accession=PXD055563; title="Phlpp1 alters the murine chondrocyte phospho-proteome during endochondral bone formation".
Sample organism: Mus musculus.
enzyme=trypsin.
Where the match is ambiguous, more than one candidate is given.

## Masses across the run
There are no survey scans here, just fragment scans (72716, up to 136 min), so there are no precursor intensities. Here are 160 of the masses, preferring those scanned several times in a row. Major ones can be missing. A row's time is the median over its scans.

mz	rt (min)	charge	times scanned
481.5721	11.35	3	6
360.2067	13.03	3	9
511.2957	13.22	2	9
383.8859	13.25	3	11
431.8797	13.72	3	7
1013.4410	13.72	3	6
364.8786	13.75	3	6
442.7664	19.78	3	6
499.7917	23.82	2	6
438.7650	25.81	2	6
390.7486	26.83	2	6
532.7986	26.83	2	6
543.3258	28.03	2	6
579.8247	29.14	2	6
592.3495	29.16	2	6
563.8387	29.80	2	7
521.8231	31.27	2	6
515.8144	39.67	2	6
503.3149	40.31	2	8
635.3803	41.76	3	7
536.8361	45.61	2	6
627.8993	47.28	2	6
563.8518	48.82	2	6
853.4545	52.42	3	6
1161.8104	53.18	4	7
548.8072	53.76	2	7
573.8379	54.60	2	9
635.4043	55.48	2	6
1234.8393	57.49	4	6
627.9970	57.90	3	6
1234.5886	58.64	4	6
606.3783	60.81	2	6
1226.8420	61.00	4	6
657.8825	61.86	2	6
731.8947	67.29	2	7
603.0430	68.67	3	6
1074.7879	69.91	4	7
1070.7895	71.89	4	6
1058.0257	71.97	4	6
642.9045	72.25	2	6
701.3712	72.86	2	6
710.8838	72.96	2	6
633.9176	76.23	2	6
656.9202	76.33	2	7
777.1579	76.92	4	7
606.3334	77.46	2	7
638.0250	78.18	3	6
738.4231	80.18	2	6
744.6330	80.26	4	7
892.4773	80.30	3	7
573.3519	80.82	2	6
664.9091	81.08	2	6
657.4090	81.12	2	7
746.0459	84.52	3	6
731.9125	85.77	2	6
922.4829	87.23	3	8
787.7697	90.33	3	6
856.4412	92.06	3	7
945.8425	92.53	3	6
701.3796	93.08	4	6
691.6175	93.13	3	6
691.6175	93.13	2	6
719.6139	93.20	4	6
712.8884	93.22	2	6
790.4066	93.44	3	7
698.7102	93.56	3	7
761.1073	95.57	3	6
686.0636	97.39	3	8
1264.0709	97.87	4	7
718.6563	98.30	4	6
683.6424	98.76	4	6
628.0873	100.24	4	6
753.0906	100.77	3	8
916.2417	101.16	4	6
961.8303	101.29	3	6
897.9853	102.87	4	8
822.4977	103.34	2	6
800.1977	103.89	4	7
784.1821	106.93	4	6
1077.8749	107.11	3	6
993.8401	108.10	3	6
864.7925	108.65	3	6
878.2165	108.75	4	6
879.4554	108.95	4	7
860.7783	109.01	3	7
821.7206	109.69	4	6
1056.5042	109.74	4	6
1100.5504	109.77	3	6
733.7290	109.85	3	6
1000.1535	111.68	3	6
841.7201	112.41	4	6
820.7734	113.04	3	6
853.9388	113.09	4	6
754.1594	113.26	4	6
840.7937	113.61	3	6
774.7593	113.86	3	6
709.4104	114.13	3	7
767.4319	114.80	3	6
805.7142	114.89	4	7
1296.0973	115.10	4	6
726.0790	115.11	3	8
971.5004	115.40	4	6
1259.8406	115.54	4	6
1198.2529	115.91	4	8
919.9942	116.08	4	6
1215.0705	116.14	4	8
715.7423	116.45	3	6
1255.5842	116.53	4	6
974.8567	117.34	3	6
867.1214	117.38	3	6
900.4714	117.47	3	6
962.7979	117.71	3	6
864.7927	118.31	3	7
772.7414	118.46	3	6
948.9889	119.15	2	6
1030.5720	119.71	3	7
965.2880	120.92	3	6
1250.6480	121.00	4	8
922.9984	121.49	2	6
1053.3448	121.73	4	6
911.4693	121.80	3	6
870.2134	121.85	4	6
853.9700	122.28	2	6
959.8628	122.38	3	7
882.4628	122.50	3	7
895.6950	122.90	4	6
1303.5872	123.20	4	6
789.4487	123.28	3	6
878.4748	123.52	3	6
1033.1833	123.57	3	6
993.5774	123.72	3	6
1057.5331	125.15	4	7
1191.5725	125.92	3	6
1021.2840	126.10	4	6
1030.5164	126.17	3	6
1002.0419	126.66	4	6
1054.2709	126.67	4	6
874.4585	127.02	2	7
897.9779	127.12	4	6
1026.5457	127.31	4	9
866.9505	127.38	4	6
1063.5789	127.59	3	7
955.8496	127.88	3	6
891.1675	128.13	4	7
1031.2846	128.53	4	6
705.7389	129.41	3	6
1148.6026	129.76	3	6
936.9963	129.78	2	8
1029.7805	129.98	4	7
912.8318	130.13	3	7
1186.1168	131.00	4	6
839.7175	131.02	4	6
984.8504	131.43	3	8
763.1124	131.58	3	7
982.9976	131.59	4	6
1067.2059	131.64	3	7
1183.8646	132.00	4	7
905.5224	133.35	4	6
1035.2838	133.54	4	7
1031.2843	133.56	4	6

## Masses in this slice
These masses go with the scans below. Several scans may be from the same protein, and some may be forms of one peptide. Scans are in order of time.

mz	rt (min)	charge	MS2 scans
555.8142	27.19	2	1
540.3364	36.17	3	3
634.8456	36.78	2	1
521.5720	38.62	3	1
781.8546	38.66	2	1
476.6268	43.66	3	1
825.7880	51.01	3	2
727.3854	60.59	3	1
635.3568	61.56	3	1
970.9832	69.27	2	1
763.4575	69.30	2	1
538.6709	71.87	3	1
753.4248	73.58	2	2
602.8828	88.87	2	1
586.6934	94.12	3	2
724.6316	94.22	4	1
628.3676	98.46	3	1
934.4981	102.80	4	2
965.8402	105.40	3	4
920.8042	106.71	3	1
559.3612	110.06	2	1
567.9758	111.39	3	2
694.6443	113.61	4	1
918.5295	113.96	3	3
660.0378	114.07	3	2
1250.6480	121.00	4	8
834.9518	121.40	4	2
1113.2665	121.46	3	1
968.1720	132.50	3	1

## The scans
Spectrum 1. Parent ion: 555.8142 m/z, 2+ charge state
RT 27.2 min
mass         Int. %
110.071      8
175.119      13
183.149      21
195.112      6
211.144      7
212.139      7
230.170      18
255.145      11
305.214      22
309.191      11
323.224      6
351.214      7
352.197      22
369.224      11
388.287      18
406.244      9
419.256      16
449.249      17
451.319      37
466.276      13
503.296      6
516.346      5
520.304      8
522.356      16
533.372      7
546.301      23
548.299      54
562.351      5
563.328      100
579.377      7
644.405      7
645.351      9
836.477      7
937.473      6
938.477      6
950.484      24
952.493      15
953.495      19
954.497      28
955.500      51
Candidates:
* (+304.21)-NEPPPPR | 99%
Protein: SAFB-like transcription modulator (Sltm, Q8CH25)
Ion assignments: 175.119 = y1, 195.112 = internal PP, 255.145 = y2-NH3, 305.214 = intact tag, 351.214 = y3-H2O, 352.197 = y3-NH3, 369.224 = y3, 419.256 = b1, 449.249 = y4-NH3, 466.276 = y4, 520.304 = a2, 546.301 = y5-NH3, 548.299 = b2, 563.328 = y5, 645.351 = b3

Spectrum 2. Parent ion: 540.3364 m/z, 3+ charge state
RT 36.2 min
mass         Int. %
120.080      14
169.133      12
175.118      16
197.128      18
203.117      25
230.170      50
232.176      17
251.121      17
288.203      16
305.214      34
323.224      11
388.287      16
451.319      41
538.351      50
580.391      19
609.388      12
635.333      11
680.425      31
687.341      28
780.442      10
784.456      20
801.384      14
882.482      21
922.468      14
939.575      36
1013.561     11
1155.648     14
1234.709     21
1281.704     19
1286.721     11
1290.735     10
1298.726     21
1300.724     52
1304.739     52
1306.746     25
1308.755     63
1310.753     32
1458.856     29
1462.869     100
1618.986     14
Candidates:
* (+304.21)-K(+304.21)SDAASK(+304.21) | 99%
Protein: Eukaryotic translation initiation factor 3 subunit M (Eif3m, Q99JX4)
Ion assignments: 305.214 = intact tag, 451.319 = y1, 538.351 = y2, 609.388 = y3, 680.425 = y4, 882.482 = y6, 939.575 = b3, 1618.986 = precursor

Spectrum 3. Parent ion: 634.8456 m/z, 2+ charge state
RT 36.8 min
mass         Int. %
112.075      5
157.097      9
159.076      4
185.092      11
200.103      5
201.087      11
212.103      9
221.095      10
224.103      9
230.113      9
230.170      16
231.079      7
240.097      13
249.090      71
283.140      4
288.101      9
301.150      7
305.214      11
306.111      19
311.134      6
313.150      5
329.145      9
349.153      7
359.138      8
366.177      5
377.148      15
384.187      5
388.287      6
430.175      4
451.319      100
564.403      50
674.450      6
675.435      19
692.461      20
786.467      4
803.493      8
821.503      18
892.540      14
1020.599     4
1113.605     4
Candidates:
* M(+15.99)ASQPSSLK(+304.21) | 45%
Protein: Kinesin-like protein KIF11 (Kif11, Q6P9P6), if the peptide is right
Ion assignments: 288.101 = b3-H2O, 305.214 = intact tag, 306.111 = b3, 313.150 = internal SQP, 384.187 = internal ASQP, 451.319 = y1, 564.403 = y2

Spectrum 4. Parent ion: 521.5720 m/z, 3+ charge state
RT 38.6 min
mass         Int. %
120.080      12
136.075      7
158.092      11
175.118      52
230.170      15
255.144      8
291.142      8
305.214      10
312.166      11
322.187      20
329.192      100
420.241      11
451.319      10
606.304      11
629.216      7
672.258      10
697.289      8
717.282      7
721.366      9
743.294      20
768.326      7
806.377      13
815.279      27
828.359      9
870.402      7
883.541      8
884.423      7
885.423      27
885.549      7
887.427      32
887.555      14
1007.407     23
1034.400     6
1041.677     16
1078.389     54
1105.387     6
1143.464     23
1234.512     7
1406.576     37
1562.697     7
Candidates:
* (+304.21)-DGEEAGAYDGPR with a sodium ion in place of a proton (+21.982 Da); the site is not settled | 90%
Protein: Protein disulfide-isomerase A3 (Pdia3, P27773)
Ion assignments: 136.075 = imm(Y), 158.092 = y1-NH3, 175.118 = y1, 255.144 = y2-NH3, 305.214 = intact tag, 312.166 = y3-NH3, 329.192 = y3, 420.241 = b1, 606.304 = b3, 806.377 = b5, 828.359 = y8, 1143.464 = y11, 1234.512 = b9, 1562.697 = precursor

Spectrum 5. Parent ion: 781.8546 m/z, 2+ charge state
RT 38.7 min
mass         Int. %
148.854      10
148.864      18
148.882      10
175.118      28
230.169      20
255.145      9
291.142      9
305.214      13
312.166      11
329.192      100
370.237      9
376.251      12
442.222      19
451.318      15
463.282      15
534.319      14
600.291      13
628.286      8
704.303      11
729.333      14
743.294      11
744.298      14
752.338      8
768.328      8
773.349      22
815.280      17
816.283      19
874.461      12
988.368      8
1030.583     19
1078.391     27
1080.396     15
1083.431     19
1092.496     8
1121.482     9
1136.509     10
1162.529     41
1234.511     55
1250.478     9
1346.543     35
Candidates:
* (+304.21)-DGEEAGAYDGPR plus a sodium ion in place of a proton (+21.982 Da), site not determined | 40%
Protein: Protein disulfide-isomerase A3 (Pdia3, P27773), if the peptide is right
Ion assignments: 175.118 = y1, 255.145 = y2-NH3, 305.214 = intact tag, 312.166 = y3-NH3, 329.192 = y3, 442.222 = b1, 600.291 = a3, 628.286 = b3, 1121.482 = y11, 1234.511 = b9

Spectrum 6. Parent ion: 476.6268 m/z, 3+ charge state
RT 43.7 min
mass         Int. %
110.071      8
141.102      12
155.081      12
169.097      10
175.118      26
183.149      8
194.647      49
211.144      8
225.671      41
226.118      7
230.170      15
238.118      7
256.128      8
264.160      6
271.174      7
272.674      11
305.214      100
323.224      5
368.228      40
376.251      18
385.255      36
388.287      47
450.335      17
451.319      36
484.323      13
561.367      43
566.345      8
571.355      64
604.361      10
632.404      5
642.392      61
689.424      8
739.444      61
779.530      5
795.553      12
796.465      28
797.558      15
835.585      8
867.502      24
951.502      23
Candidates:
* K(+304.21)QAGPASVPLR | 80%
* (+304.21)-KQAGPASVPLR | 15%
Protein: Protein disulfide-isomerase A3 (Pdia3, P27773)
Ion assignments for the leading candidate: 141.102 = internal PA-CO, 155.081 = internal GP, 169.097 = internal PA, 175.118 = y1, 183.149 = internal PL-CO, 211.144 = internal PL, 226.118 = internal AGP, 238.118 = internal PAS-H2O, 256.128 = internal PAS, 271.174 = y2-NH3, 272.674 = b2-NH3++, 305.214 = intact tag, 368.228 = y3-NH3, 385.255 = y3, 484.323 = y4, 561.367 = b2, 571.355 = y5, 632.404 = b3, 642.392 = y6, 689.424 = b4, 739.444 = y7, 796.465 = y8, 867.502 = y9

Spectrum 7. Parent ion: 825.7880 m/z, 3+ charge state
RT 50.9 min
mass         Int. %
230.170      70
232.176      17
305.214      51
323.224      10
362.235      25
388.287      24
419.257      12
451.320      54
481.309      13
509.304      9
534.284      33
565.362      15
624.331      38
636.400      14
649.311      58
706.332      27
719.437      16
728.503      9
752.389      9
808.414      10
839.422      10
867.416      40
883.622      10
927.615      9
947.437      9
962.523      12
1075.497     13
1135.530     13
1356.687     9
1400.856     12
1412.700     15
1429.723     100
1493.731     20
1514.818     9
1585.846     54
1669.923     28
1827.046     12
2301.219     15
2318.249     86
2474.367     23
Candidates:
* (+304.21)-NDDGPSGQTSESLK(+304.21)K(+304.21) | 99%
Protein: SAFB-like transcription modulator (Sltm, Q8CH25)
Ion assignments: 305.214 = intact tag, 419.257 = b1, 451.320 = y1, 534.284 = b2, 649.311 = b3, 706.332 = b4, 883.622 = y2, 947.437 = b7, 1075.497 = b8, 1400.856 = y7, 1827.046 = y12

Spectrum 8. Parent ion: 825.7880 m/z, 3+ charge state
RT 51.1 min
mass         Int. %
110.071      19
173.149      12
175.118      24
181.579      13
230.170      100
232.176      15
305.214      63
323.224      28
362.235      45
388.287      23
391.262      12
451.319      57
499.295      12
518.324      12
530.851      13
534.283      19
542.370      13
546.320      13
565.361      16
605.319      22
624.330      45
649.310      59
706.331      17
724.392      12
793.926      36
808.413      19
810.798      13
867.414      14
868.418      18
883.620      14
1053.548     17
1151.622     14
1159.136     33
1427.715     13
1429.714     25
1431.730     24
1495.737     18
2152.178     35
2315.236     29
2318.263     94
The same precursor as scan 7 and at about the same time. The peaks in common include that scan's b2, b3, b4, y1 and y2.
Candidates:
* (+304.21)-NDDGPSGQTSESLK(+304.21)K(+304.21) | 90%
Protein: SAFB-like transcription modulator (Sltm, Q8CH25)
Ion assignments: 305.214 = intact tag, 391.262 = a1, 451.319 = y1, 534.283 = b2, 542.370 = y4++, 649.310 = b3, 706.331 = b4, 883.620 = y2

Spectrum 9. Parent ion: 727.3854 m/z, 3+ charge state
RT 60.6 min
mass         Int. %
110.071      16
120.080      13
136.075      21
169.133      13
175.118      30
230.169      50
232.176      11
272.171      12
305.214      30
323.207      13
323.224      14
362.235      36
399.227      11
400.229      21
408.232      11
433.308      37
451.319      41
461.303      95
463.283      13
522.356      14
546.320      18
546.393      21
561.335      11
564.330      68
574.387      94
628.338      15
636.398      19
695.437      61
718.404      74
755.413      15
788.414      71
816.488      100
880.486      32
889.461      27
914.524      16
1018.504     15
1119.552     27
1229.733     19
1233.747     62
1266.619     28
Candidates:
* (+304.21)-GTTPGPVFTETPGPHPQR | 99%
Protein: Receptor-interacting serine/threonine-protein kinase 3 (Ripk3, Q9QZL0)
Ion assignments: 110.071 = imm(H), 120.080 = imm(F), 175.118 = y1, 305.214 = intact tag, 362.235 = b1, 400.229 = y3, 463.283 = b2, 546.320 = b3-H2O, 564.330 = b3, 718.404 = b5, 788.414 = y7, 889.461 = y8, 914.524 = b7, 1018.504 = y9, 1119.552 = y10, 1266.619 = y11

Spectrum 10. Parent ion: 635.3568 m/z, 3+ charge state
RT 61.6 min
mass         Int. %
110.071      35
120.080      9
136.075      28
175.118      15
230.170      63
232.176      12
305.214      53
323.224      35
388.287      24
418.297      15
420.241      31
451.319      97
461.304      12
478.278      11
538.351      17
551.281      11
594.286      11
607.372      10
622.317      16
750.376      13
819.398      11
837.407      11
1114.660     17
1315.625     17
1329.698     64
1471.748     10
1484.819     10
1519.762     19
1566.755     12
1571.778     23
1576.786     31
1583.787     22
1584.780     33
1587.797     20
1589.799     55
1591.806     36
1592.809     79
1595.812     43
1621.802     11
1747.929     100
Candidates:
* (+304.21)-DMAQSIYRPSK(+304.21) | 99%
Protein: SNW domain-containing protein 1 (Snw1, Q9CSN1)
Ion assignments: 136.075 = imm(Y), 305.214 = intact tag, 420.241 = b1, 451.319 = y1, 538.351 = y2, 551.281 = b2, 622.317 = b3, 750.376 = b4, 819.398 = b5-H2O, 837.407 = b5, 1484.819 = y10

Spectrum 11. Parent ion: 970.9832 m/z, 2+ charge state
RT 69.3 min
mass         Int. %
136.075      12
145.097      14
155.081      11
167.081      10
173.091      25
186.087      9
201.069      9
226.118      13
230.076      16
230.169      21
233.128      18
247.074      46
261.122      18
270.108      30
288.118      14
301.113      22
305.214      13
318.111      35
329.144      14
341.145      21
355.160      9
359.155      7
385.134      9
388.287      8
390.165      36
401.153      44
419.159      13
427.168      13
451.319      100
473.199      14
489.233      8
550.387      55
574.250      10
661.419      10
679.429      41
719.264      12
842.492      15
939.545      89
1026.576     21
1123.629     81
Candidates:
* MDATANDVPSPYEVK(+304.21) | 99%
Protein: Protein disulfide-isomerase A3 (Pdia3, P27773)
Ion assignments: 136.075 = imm(Y), 145.097 = internal AT-CO, 155.081 = internal AT-H2O, 173.091 = internal AT, 186.087 = internal AN, 230.076 = internal ND, 233.128 = internal PY-CO, 247.074 = b2, 261.122 = internal PY, 270.108 = internal DAT-H2O, 288.118 = internal DAT, 301.113 = internal AND, 305.214 = intact tag, 318.111 = b3, 329.144 = internal NDV, 359.155 = internal DATA, 390.165 = internal PYE, 419.159 = b4, 451.319 = y1, 489.233 = internal PYEV, 550.387 = y2, 574.250 = internal PSPYE, 661.419 = y3-H2O, 679.429 = y3, 719.264 = b7, 842.492 = y4, 939.545 = y5, 1026.576 = y6, 1123.629 = y7

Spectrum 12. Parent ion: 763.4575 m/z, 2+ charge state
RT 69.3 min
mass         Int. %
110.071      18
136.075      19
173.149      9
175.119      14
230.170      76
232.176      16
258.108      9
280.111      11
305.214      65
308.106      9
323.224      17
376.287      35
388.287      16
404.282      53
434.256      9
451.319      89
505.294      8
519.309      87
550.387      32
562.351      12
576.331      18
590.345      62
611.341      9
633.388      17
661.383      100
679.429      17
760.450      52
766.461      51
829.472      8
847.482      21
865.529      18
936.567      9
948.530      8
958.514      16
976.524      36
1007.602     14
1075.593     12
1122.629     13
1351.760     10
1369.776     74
Candidates:
* (+304.21)-VDAAVSEVK(+304.21) | 99%
Protein: Receptor-interacting serine/threonine-protein kinase 3 (Ripk3, Q9QZL0)
Ion assignments: 258.108 = internal DAA, 305.214 = intact tag, 376.287 = a1, 404.282 = b1, 451.319 = y1, 519.309 = b2, 550.387 = y2, 562.351 = a3, 590.345 = b3, 633.388 = a4, 661.383 = b4, 679.429 = y3, 760.450 = b5, 766.461 = y4, 829.472 = b6-H2O, 847.482 = b6, 865.529 = y5, 936.567 = y6, 948.530 = a7, 958.514 = b7-H2O, 976.524 = b7, 1007.602 = y7, 1075.593 = b8, 1122.629 = y8

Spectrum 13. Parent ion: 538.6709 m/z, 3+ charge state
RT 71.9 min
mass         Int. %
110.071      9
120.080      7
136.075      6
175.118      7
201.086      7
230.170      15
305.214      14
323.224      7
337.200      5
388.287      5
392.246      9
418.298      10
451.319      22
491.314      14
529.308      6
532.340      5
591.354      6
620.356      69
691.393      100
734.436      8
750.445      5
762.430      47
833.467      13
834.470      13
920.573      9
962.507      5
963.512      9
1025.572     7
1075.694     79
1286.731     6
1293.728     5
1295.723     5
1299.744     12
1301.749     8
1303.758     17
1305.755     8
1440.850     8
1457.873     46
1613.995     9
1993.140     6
Candidates:
* (+304.21)-LNFAVASRK(+304.21) | 90%
Protein: Protein disulfide-isomerase A3 (Pdia3, P27773)
Ion assignments: 120.080 = imm(F), 305.214 = intact tag, 418.298 = b1, 451.319 = y1, 532.340 = b2, 750.445 = b4, 1613.995 = precursor

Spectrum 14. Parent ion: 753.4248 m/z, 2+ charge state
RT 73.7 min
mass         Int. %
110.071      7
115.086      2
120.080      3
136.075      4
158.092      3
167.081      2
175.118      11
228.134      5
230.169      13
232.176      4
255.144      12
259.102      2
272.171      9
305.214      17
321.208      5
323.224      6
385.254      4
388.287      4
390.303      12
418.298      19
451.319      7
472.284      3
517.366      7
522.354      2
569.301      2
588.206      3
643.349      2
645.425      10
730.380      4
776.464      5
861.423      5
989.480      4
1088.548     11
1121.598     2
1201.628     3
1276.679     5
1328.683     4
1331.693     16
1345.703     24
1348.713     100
Candidates:
* (+304.21)-IVQMSGNSLPR | 99%
Protein: SAFB-like transcription modulator (Sltm, Q8CH25)
Ion assignments: 158.092 = y1-NH3, 175.118 = y1, 255.144 = y2-NH3, 259.102 = internal SGN, 272.171 = y2, 305.214 = intact tag, 385.254 = y3, 390.303 = a1, 418.298 = b1, 472.284 = y4, 517.366 = b2, 569.301 = y5-NH3, 643.349 = y6, 645.425 = b3, 730.380 = y7, 776.464 = b4, 861.423 = y8, 989.480 = y9, 1088.548 = y10, 1121.598 = b8

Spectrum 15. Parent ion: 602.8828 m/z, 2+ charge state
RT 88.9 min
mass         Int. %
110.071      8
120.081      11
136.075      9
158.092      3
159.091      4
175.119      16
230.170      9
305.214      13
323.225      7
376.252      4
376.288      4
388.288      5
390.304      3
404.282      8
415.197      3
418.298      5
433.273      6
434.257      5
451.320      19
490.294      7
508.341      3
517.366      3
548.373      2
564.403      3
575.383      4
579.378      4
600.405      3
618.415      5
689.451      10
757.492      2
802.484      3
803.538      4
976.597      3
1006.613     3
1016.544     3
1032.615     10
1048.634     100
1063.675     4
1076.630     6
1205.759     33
Candidates:
* (+304.21)-VITALVER | 90%
Protein: Kinesin-like protein KIF11 (Kif11, Q6P9P6)
Ion assignments: 158.092 = y1-NH3, 175.119 = y1, 305.214 = intact tag, 376.288 = a1, 404.282 = b1, 517.366 = b2, 600.405 = b3-H2O, 618.415 = b3, 689.451 = b4

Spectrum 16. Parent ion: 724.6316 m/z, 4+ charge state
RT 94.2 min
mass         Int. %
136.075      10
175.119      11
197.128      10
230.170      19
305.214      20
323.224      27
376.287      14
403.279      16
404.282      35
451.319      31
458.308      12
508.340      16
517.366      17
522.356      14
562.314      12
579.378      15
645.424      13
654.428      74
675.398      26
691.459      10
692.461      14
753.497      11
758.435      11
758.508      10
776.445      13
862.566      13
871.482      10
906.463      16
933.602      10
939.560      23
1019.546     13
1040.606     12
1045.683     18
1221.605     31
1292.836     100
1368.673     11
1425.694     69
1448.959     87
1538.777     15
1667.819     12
Candidates:
* (+304.21)-TFSHELSDFGLESTTGEVPVVAIR | 99%
Protein: Protein disulfide-isomerase A3 (Pdia3, P27773)
Ion assignments: 175.119 = y1, 305.214 = intact tag, 458.308 = y4, 654.428 = y6, 753.497 = y7, 906.463 = b5, 939.560 = y9, 1019.546 = b6, 1040.606 = y10, 1221.605 = b8, 1368.673 = b9, 1425.694 = b10, 1538.777 = b11, 1667.819 = b12
Likely also present: (+304.21)-ADAITLDGGAIYEAGK(+304.21) (3+, m/z 725.07): 451.319 = y1, 508.340 = y2, 562.314 = b3, 579.378 = y3, 675.398 = b4, 776.445 = b5, 871.482 = y5

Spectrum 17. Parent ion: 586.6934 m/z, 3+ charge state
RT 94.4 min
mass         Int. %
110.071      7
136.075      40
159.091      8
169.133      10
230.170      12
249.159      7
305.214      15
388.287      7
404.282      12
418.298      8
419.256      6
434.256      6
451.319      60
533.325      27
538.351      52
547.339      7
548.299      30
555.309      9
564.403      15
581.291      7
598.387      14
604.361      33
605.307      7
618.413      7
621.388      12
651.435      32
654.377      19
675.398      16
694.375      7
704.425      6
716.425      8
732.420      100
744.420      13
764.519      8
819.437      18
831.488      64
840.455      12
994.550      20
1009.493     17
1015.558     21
Candidates:
* (+304.21)-VEAQVYILSK(+304.21) | 99%
Protein: Elongation factor Tu, mitochondrial (Tufm, Q8BFR5)
Ion assignments: 136.075 = imm(Y), 305.214 = intact tag, 404.282 = b1, 451.319 = y1, 533.325 = b2, 538.351 = y2, 604.361 = b3, 651.435 = y3, 704.425 = a4, 732.420 = b4, 764.519 = y4, 831.488 = b5, 994.550 = b6

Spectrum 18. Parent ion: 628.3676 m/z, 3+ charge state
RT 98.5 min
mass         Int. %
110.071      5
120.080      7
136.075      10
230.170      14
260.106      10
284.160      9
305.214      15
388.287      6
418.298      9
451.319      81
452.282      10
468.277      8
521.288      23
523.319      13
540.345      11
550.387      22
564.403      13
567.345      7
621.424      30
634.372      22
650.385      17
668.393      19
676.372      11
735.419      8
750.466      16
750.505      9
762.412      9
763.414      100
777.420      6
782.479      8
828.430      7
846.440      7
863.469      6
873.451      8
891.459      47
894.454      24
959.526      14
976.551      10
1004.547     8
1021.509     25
Candidates:
* (+304.21)-FAH(+15.99)TNIESLVK(+304.21) | 90%
Protein: Protein disulfide-isomerase A3 (Pdia3, P27773)
Ion assignments: 110.071 = imm(H), 120.080 = imm(F), 305.214 = intact tag, 451.319 = y1, 452.282 = b1, 523.319 = b2, 550.387 = y2, 676.372 = b3, 750.505 = y4, 777.420 = b4, 863.469 = a5, 873.451 = b5-H2O, 891.459 = b5, 976.551 = a6, 1004.547 = b6

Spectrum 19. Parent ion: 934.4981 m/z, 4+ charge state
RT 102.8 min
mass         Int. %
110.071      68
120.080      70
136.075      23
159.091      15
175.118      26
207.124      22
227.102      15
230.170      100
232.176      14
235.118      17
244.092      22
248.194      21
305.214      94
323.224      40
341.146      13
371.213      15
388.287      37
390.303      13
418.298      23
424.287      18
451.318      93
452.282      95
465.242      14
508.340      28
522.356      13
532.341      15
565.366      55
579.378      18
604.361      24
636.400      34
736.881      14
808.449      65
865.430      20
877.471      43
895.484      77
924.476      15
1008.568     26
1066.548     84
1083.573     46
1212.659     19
Candidates:
* (+304.21)-FIQDSIFGLC(+57.02)PHM(+15.99)TEDNK(+304.21)DLIQGK(+304.21) | 90%
Protein: Protein disulfide-isomerase A3 (Pdia3, P27773)
Ion assignments: 110.071 = imm(H), 120.080 = imm(F), 207.124 = internal PH-CO, 235.118 = internal PH, 244.092 = internal QD, 305.214 = intact tag, 424.287 = a1, 451.318 = y1, 452.282 = b1, 508.340 = y2, 565.366 = b2, 636.400 = y3, 808.449 = b4, 877.471 = b5-H2O, 895.484 = b5, 1008.568 = b6, 1212.659 = b8

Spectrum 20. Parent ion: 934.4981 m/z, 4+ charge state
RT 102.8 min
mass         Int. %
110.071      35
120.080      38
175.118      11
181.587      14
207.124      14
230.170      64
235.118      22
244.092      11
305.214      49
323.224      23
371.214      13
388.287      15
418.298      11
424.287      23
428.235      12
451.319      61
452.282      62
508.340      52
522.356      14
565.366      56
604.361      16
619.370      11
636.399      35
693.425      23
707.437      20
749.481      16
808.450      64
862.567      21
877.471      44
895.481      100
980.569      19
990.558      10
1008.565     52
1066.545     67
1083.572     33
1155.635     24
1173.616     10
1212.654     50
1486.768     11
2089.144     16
Same precursor as scan 19 and at about the same time. Shared peaks include that scan's b2, b4, b5, b6, b8, y1, y2 and y3.
Candidates:
* (+304.21)-FIQDSIFGLC(+57.02)PHM(+15.99)TEDNK(+304.21)DLIQGK(+304.21) | 99%
Protein: Protein disulfide-isomerase A3 (Pdia3, P27773)
Ion assignments: 110.071 = imm(H), 120.080 = imm(F), 207.124 = internal PH-CO, 235.118 = internal PH, 244.092 = internal QD, 305.214 = intact tag, 424.287 = a1, 451.319 = y1, 452.282 = b1, 508.340 = y2, 565.366 = b2, 619.370 = y3-NH3, 636.399 = y3, 693.425 = b3, 749.481 = y4, 808.450 = b4, 862.567 = y5, 877.471 = b5-H2O, 895.481 = b5, 980.569 = a6, 990.558 = b6-H2O, 1008.565 = b6, 1155.635 = b7, 1212.654 = b8, 2089.144 = y13-CH4SO

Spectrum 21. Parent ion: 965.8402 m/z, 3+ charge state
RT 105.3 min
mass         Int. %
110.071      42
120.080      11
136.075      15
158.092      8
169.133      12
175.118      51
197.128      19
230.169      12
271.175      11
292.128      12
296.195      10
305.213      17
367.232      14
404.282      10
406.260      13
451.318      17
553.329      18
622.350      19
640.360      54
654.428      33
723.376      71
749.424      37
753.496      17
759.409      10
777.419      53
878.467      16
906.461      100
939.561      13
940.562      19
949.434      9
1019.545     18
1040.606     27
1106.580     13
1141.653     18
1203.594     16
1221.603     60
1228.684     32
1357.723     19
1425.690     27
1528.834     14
Same neutral mass as scan 16, at another charge, but 11 min later. Recurring here: scan 16's b6, b8, b10, y1, y6, y7, y9 and y10.
Candidates:
* (+304.21)-TFSHELSDFGLESTTGEVPVVAIR | 99%
Protein: Protein disulfide-isomerase A3 (Pdia3, P27773)
Ion assignments: 110.071 = imm(H), 120.080 = imm(F), 158.092 = y1-NH3, 169.133 = internal VP-CO, 175.118 = y1, 197.128 = internal VP, 271.175 = y2-NH3, 296.195 = internal VPV, 305.213 = intact tag, 367.232 = internal PVVA, 406.260 = b1, 553.329 = b2, 622.350 = b3-H2O, 640.360 = b3, 654.428 = y6, 749.424 = a4, 753.496 = y7, 759.409 = b4-H2O, 777.419 = b4, 878.467 = a5, 906.461 = b5, 939.561 = y9, 1019.545 = b6, 1040.606 = y10, 1106.580 = b7, 1141.653 = y11, 1203.594 = b8-H2O, 1221.603 = b8, 1228.684 = y12, 1357.723 = y13, 1425.690 = b10

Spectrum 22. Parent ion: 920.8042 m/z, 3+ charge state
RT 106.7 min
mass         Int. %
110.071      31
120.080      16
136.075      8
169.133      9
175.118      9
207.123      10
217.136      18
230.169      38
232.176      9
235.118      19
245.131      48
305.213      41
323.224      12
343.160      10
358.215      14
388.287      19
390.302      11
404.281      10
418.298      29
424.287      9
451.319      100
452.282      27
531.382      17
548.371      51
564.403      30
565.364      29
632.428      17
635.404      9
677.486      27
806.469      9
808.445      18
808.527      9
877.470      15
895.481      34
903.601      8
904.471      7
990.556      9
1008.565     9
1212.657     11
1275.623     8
Compared with scan 19, this peptide measures about 974.57 Da lighter. The peaks in common include scan 19's b1, b2, b4, b5, b6, b8 and y1.
Candidates:
* (+304.21)-FIQDSIFGLC(+57.02)PHMTEDNK(+304.21) | 90%
Protein: Protein disulfide-isomerase A3 (Pdia3, P27773)
Ion assignments: 110.071 = imm(H), 120.080 = imm(F), 305.213 = intact tag, 424.287 = a1, 451.319 = y1, 452.282 = b1, 565.364 = b2, 808.445 = b4, 877.470 = b5-H2O, 895.481 = b5, 990.556 = b6-H2O, 1008.565 = b6, 1212.657 = b8, 1275.623 = y8

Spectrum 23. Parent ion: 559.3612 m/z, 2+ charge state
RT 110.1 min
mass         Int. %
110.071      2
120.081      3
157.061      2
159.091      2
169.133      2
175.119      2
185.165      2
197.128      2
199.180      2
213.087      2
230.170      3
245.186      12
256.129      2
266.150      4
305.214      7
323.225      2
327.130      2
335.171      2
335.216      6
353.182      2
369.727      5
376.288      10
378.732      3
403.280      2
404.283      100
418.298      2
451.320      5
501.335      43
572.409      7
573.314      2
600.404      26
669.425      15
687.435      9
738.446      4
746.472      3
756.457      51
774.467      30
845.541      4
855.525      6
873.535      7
Candidates:
* (+304.21)-VPVSSVLI | 98%
Protein: Protein spinster homolog 1 (Spns1, Q8R0G7)
Ion assignments: 169.133 = internal PV-CO, 197.128 = internal PV, 245.186 = y2, 305.214 = intact tag, 376.288 = a1, 404.283 = b1, 501.335 = b2, 572.409 = a3, 600.404 = b3, 669.425 = b4-H2O, 687.435 = b4, 746.472 = a5, 756.457 = b5-H2O, 774.467 = b5, 845.541 = a6, 855.525 = b6-H2O, 873.535 = b6

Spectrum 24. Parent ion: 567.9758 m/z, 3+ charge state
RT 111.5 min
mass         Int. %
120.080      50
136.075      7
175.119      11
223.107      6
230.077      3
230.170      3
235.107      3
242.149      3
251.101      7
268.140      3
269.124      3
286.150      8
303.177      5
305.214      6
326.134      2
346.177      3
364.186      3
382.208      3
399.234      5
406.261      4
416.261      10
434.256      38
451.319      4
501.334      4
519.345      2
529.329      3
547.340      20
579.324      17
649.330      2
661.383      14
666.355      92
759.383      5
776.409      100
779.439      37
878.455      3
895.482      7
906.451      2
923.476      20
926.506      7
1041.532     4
Candidates:
* (+304.21)-ELNDFISYLQR | 99%
Protein: Protein disulfide-isomerase A3 (Pdia3, P27773)
Ion assignments: 120.080 = imm(F), 136.075 = imm(Y), 175.119 = y1, 223.107 = internal SY-CO, 230.077 = internal ND, 242.149 = internal LQ, 251.101 = internal SY, 286.150 = y2-NH3, 303.177 = y2, 305.214 = intact tag, 346.177 = internal ISY-H2O, 364.186 = internal ISY, 399.234 = y3-NH3, 406.261 = a1, 416.261 = y3, 434.256 = b1, 519.345 = a2, 529.329 = b2-H2O, 547.340 = b2, 579.324 = y4, 649.330 = y5-NH3, 661.383 = b3, 666.355 = y5, 759.383 = b4-NH3, 776.409 = b4, 779.439 = y6, 895.482 = a5, 906.451 = b5-NH3, 923.476 = b5, 926.506 = y7, 1041.532 = y8

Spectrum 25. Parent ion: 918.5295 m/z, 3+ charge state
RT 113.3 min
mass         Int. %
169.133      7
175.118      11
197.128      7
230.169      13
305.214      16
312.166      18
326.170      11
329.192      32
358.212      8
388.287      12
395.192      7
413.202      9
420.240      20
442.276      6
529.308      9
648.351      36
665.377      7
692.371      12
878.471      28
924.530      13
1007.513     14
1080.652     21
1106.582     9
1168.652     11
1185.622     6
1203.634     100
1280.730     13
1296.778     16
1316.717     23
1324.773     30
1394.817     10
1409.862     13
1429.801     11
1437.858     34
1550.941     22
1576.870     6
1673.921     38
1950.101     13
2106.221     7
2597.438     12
Candidates:
* (+304.21)-DLDK(+304.21)PFLLPVESVYSIPGR | 99%
Protein: Elongation factor Tu, mitochondrial (Tufm, Q8BFR5)
Ion assignments: 169.133 = internal PV-CO, 175.118 = y1, 197.128 = internal PV, 305.214 = intact tag, 312.166 = y3-NH3, 326.170 = internal PVE, 329.192 = y3, 358.212 = internal PFL, 413.202 = internal PVES, 420.240 = b1, 442.276 = y4, 529.308 = y5, 648.351 = b3, 692.371 = y6, 878.471 = y8, 1007.513 = y9, 1080.652 = b4, 1106.582 = y10, 1185.622 = y11-H2O, 1203.634 = y11, 1296.778 = a6, 1316.717 = y12, 1324.773 = b6, 1409.862 = a7, 1429.801 = y13, 1437.858 = b7, 1550.941 = b8, 1576.870 = y14, 1673.921 = y15, 2106.221 = y16

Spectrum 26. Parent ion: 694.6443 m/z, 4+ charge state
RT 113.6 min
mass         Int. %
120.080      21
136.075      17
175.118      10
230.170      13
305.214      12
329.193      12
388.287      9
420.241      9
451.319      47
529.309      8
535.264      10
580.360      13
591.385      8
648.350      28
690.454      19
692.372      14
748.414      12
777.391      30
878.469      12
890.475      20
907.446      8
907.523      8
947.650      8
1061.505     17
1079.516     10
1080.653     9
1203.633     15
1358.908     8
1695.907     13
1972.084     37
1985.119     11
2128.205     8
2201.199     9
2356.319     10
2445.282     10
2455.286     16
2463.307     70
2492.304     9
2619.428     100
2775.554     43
Compared with scan 25, the neutral mass is about 21.98 Da heavier. Shared peaks include scan 25's b1, b3, b4, y1, y3, y5, y6 and y8. Shifted by that mass: scan 25's y15 to 1695.907, y16 to 2128.205.
Candidates:
* (+304.21)-DLDK(+304.21)PFLLPVESVYSIPGR with a sodium ion in place of a proton (+21.982 Da); the site is not settled | 90%
Protein: Elongation factor Tu, mitochondrial (Tufm, Q8BFR5)
Ion assignments: 120.080 = imm(F), 136.075 = imm(Y), 175.118 = y1, 305.214 = intact tag, 329.193 = y3, 420.241 = b1, 529.309 = y5, 648.350 = b3, 692.372 = y6, 748.414 = y17+++, 878.469 = y8, 1080.653 = b4, 1695.907 = y15, 1985.119 = b12, 2128.205 = y16, 2356.319 = y18, 2775.554 = precursor

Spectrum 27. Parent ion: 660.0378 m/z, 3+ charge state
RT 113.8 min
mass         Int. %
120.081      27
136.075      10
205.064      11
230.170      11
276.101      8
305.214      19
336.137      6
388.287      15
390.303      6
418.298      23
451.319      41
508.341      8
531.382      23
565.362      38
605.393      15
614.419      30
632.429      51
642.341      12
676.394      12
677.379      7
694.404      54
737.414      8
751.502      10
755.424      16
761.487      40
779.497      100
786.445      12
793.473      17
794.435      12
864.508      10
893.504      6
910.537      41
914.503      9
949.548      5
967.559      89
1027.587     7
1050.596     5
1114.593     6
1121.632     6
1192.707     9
Candidates:
* (+304.21)-LLTFMGM(+15.99)AVENK(+304.21) | 99%
Protein: Eukaryotic translation initiation factor 3 subunit M (Eif3m, Q99JX4)
Ion assignments: 120.081 = imm(F), 205.064 = internal GM(+15.99), 276.101 = internal GM(+15.99)A, 305.214 = intact tag, 336.137 = internal FMG, 390.303 = a1, 418.298 = b1, 451.319 = y1, 531.382 = b2, 565.362 = y2, 614.419 = b3-H2O, 632.429 = b3, 676.394 = y3-H2O, 677.379 = y3-NH3, 694.404 = y3, 751.502 = a4, 761.487 = b4-H2O, 779.497 = b4, 793.473 = y4, 864.508 = y5, 910.537 = b5, 949.548 = b6-H2O, 967.559 = b6, 1050.596 = b7-CH4SO, 1114.593 = b7, 1121.632 = b8-CH4SO

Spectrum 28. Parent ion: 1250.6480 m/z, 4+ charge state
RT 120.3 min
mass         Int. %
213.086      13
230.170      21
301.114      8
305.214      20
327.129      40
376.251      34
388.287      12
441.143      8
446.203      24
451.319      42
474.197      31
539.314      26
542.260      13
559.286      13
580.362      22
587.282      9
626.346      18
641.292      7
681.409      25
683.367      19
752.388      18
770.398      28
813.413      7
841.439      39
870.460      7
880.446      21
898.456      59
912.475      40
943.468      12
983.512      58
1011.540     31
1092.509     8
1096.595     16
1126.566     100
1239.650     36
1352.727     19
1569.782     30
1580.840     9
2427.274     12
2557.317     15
Candidates:
* (+304.21)-AYSGSQIDILIDQGK(+304.21)DDEFLSN(+0.98)GQLLPDNFIAAC(+57.02)TEK(+304.21) | 85%
Protein: S-formylglutathione hydrolase (Esd, Q9R0P3)
Ion assignments: 213.086 = internal PD, 301.114 = internal DQG, 305.214 = intact tag, 327.129 = internal PDN, 376.251 = b1, 451.319 = y1, 474.197 = internal PDNF, 539.314 = b2, 580.362 = y2, 587.282 = internal PDNFI, 626.346 = b3, 681.409 = y3, 683.367 = b4, 752.388 = b5-H2O, 770.398 = b5, 841.439 = y4, 870.460 = a6, 880.446 = b6-H2O, 898.456 = b6, 912.475 = y5, 983.512 = y6, 1011.540 = b7, 1096.595 = y7, 1126.566 = b8, 1239.650 = b9, 1352.727 = b10, 1569.782 = y11, 1580.840 = b12, 2557.317 = b18

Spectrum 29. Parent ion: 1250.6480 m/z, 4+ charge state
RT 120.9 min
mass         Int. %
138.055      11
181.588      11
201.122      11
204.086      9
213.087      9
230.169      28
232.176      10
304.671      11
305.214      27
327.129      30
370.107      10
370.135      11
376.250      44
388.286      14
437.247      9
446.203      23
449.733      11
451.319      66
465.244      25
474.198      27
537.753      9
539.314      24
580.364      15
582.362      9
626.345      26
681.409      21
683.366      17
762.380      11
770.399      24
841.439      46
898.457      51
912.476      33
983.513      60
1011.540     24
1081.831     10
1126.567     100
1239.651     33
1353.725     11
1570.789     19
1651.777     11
Same precursor as scan 28. A modification may sit on another residue here, which would move the fragments between the two sites. The peaks in common include scan 28's b8, b9, y1, y2, y3, y4, y5 and y6.
Candidates:
* (+304.21)-AYSGSQIDILIDQGK(+304.21)DDEFLSNGQLLPDN(+0.98)FIAAC(+57.02)TEK(+304.21) | 55%
* (+304.21)-AYSGSQIDILIDQGK(+304.21)DDEFLSN(+0.98)GQLLPDNFIAAC(+57.02)TEK(+304.21) | 30%
Protein: S-formylglutathione hydrolase (Esd, Q9R0P3)
Ion assignments for the leading candidate: 201.122 = internal LS, 213.087 = internal PD, 305.214 = intact tag, 376.250 = b1, 451.319 = y1, 539.314 = b2, 580.364 = y2, 626.345 = b3, 681.409 = y3, 683.366 = b4, 770.399 = b5, 841.439 = y4, 898.457 = b6, 912.476 = y5, 983.513 = y6, 1011.540 = b7, 1126.567 = b8, 1239.651 = b9

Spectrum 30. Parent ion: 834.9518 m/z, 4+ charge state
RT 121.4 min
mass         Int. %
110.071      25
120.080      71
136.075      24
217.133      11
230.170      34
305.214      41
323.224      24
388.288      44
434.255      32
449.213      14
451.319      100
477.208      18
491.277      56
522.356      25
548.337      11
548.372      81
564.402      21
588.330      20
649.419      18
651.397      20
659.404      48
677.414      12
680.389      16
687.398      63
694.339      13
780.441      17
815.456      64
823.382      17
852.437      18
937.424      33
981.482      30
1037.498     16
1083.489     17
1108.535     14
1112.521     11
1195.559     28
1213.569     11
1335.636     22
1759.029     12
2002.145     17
Candidates:
* (+304.21)-EGPVQFEEDPFGLDK(+304.21)FLEEAK(+304.21) | 99%
Protein: SNW domain-containing protein 1 (Snw1, Q9CSN1)
Ion assignments: 120.080 = imm(F), 305.214 = intact tag, 434.255 = b1, 451.319 = y1, 491.277 = b2, 522.356 = y2, 548.337 = internal DK(+304.21), 588.330 = b3, 651.397 = y3, 659.404 = a4, 687.398 = b4, 780.441 = y4, 815.456 = b5, 1335.636 = b9, 2002.145 = y12

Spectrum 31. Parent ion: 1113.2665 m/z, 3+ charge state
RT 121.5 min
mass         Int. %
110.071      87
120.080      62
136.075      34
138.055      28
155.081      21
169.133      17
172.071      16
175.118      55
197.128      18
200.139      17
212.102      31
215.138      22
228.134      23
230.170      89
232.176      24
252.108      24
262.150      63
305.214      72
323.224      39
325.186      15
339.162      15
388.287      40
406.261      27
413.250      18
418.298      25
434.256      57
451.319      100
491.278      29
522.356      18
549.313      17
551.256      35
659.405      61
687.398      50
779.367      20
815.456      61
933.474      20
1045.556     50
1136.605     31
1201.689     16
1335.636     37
Candidates:
* (+304.21)-EGPVQFEEDPFGLDK(+304.21)FLEEAK(+304.21) as its M+1 isotope | 90%
Protein: SNW domain-containing protein 1 (Snw1, Q9CSN1)
Ion assignments: 120.080 = imm(F), 305.214 = intact tag, 325.186 = internal PVQ, 406.261 = a1, 434.256 = b1, 451.319 = y1, 491.278 = b2, 522.356 = y2, 659.405 = a4, 687.398 = b4, 815.456 = b5, 1335.636 = b9

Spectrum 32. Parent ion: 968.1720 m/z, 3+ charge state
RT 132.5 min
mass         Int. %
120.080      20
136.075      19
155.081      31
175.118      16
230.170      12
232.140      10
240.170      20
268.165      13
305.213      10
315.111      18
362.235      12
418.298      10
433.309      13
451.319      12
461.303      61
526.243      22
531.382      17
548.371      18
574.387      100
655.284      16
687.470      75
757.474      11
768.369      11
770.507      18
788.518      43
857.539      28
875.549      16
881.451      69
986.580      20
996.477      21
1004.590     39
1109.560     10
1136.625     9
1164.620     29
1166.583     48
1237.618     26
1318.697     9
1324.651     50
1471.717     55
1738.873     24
Candidates:
* (+304.21)-GVILTSEC(+57.02)PGIFSAGLDLLEMYGR | 99%
Protein: Enoyl-CoA delta isomerase 1, mitochondrial (Eci1, P42125)
Ion assignments: 120.080 = imm(F), 136.075 = imm(Y), 155.081 = internal PG, 175.118 = y1, 232.140 = y2, 268.165 = internal PGI, 305.213 = intact tag, 315.111 = internal C(+57.02)PG, 362.235 = b1, 433.309 = a2, 461.303 = b2, 526.243 = y4, 574.387 = b3, 655.284 = y5, 687.470 = b4, 768.369 = y6, 770.507 = b5-H2O, 788.518 = b5, 857.539 = b6-H2O, 875.549 = b6, 881.451 = y7, 986.580 = b7-H2O, 996.477 = y8, 1004.590 = b7, 1109.560 = y9, 1136.625 = a8, 1164.620 = b8, 1166.583 = y10, 1237.618 = y11, 1318.697 = b10, 1324.651 = y12, 1471.717 = y13, 1738.873 = y16

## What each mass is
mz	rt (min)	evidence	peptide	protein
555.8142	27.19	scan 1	(+304.21)-NEPPPPR	Sltm
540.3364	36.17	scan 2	(+304.21)-K(+304.21)SDAASK(+304.21)	Eif3m
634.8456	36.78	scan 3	M(+15.99)ASQPSSLK(+304.21) (only a guess)	Kif11, if the peptide is right
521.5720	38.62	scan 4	(+304.21)-DGEEAGAYDGPR and a sodium ion in place of a proton (+21.982 Da), position not fixed by the fragments	Pdia3
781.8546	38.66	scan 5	(+304.21)-DGEEAGAYDGPR with a sodium ion in place of a proton (+21.982 Da); the site is not settled (only a guess)	Pdia3, if the peptide is right
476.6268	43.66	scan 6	K(+304.21)QAGPASVPLR (site uncertain)	Pdia3
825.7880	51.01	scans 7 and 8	(+304.21)-NDDGPSGQTSESLK(+304.21)K(+304.21)	Sltm
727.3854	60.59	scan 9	(+304.21)-GTTPGPVFTETPGPHPQR	Ripk3
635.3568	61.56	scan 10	(+304.21)-DMAQSIYRPSK(+304.21)	Snw1
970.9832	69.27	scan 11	MDATANDVPSPYEVK(+304.21)	Pdia3
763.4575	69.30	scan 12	(+304.21)-VDAAVSEVK(+304.21)	Ripk3
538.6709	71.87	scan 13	(+304.21)-LNFAVASRK(+304.21)	Pdia3
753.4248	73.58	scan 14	(+304.21)-IVQMSGNSLPR	Sltm
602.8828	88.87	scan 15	(+304.21)-VITALVER	Kif11
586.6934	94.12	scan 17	(+304.21)-VEAQVYILSK(+304.21)	Tufm
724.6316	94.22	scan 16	(+304.21)-TFSHELSDFGLESTTGEVPVVAIR	Pdia3
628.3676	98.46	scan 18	(+304.21)-FAH(+15.99)TNIESLVK(+304.21)	Pdia3
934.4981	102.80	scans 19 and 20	(+304.21)-FIQDSIFGLC(+57.02)PHM(+15.99)TEDNK(+304.21)DLIQGK(+304.21)	Pdia3
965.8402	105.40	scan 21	(+304.21)-TFSHELSDFGLESTTGEVPVVAIR	Pdia3
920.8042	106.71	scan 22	(+304.21)-FIQDSIFGLC(+57.02)PHMTEDNK(+304.21)	Pdia3
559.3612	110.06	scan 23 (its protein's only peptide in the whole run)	(+304.21)-VPVSSVLI	Spns1 (rests on one peptide)
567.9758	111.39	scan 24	(+304.21)-ELNDFISYLQR	Pdia3
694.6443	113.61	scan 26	(+304.21)-DLDK(+304.21)PFLLPVESVYSIPGR with a sodium ion in place of a proton (+21.982 Da) (unlocalised)	Tufm
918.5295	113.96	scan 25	(+304.21)-DLDK(+304.21)PFLLPVESVYSIPGR	Tufm
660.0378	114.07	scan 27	(+304.21)-LLTFMGM(+15.99)AVENK(+304.21)	Eif3m
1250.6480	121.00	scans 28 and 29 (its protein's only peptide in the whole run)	(+304.21)-AYSGSQIDILIDQGK(+304.21)DDEFLSN(+0.98)GQLLPDNFIAAC(+57.02)TEK(+304.21)	Esd (rests on one peptide)
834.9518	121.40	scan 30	(+304.21)-EGPVQFEEDPFGLDK(+304.21)FLEEAK(+304.21)	Snw1
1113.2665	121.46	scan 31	(+304.21)-EGPVQFEEDPFGLDK(+304.21)FLEEAK(+304.21) as its M+1 isotope	Snw1
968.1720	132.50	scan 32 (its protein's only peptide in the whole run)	(+304.21)-GVILTSEC(+57.02)PGIFSAGLDLLEMYGR	Eci1 (rests on one peptide)

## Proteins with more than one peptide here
- Scans 1, 7, 8 and 14: 3 peptides of SAFB-like transcription modulator (Sltm, Q8CH25). These scans cover residues 527-541, 826-832 and 1004-1014 of its 1031 residues.
- Scans 2 and 27: 2 peptides of Eukaryotic translation initiation factor 3 subunit M (Eif3m, Q99JX4). These scans cover residues 177-183 and 279-290 of its 374 residues.
- Scans 4, 6, 11, 13, 16, 18, 19, 20, 21, 22 and 24: 9 peptides of Protein disulfide-isomerase A3 (Pdia3, P27773). These scans cover residues 108-119, 130-140, 184-194, 235-258, 297-329, 434-448 and 472-482 of its 505 residues. Scan 5 may belong here too.
- Scans 9 and 12: 2 peptides of Receptor-interacting serine/threonine-protein kinase 3 (Ripk3, Q9QZL0). These scans cover residues 299-307 and 397-414 of its 486 residues.
- Scans 10, 30 and 31: 2 peptides of SNW domain-containing protein 1 (Snw1, Q9CSN1). These scans cover residues 442-452 and 489-509 of its 536 residues.
- Scans 17, 25 and 26: 2 peptides of Elongation factor Tu, mitochondrial (Tufm, Q8BFR5). These scans cover residues 253-271 and 352-361 of its 452 residues.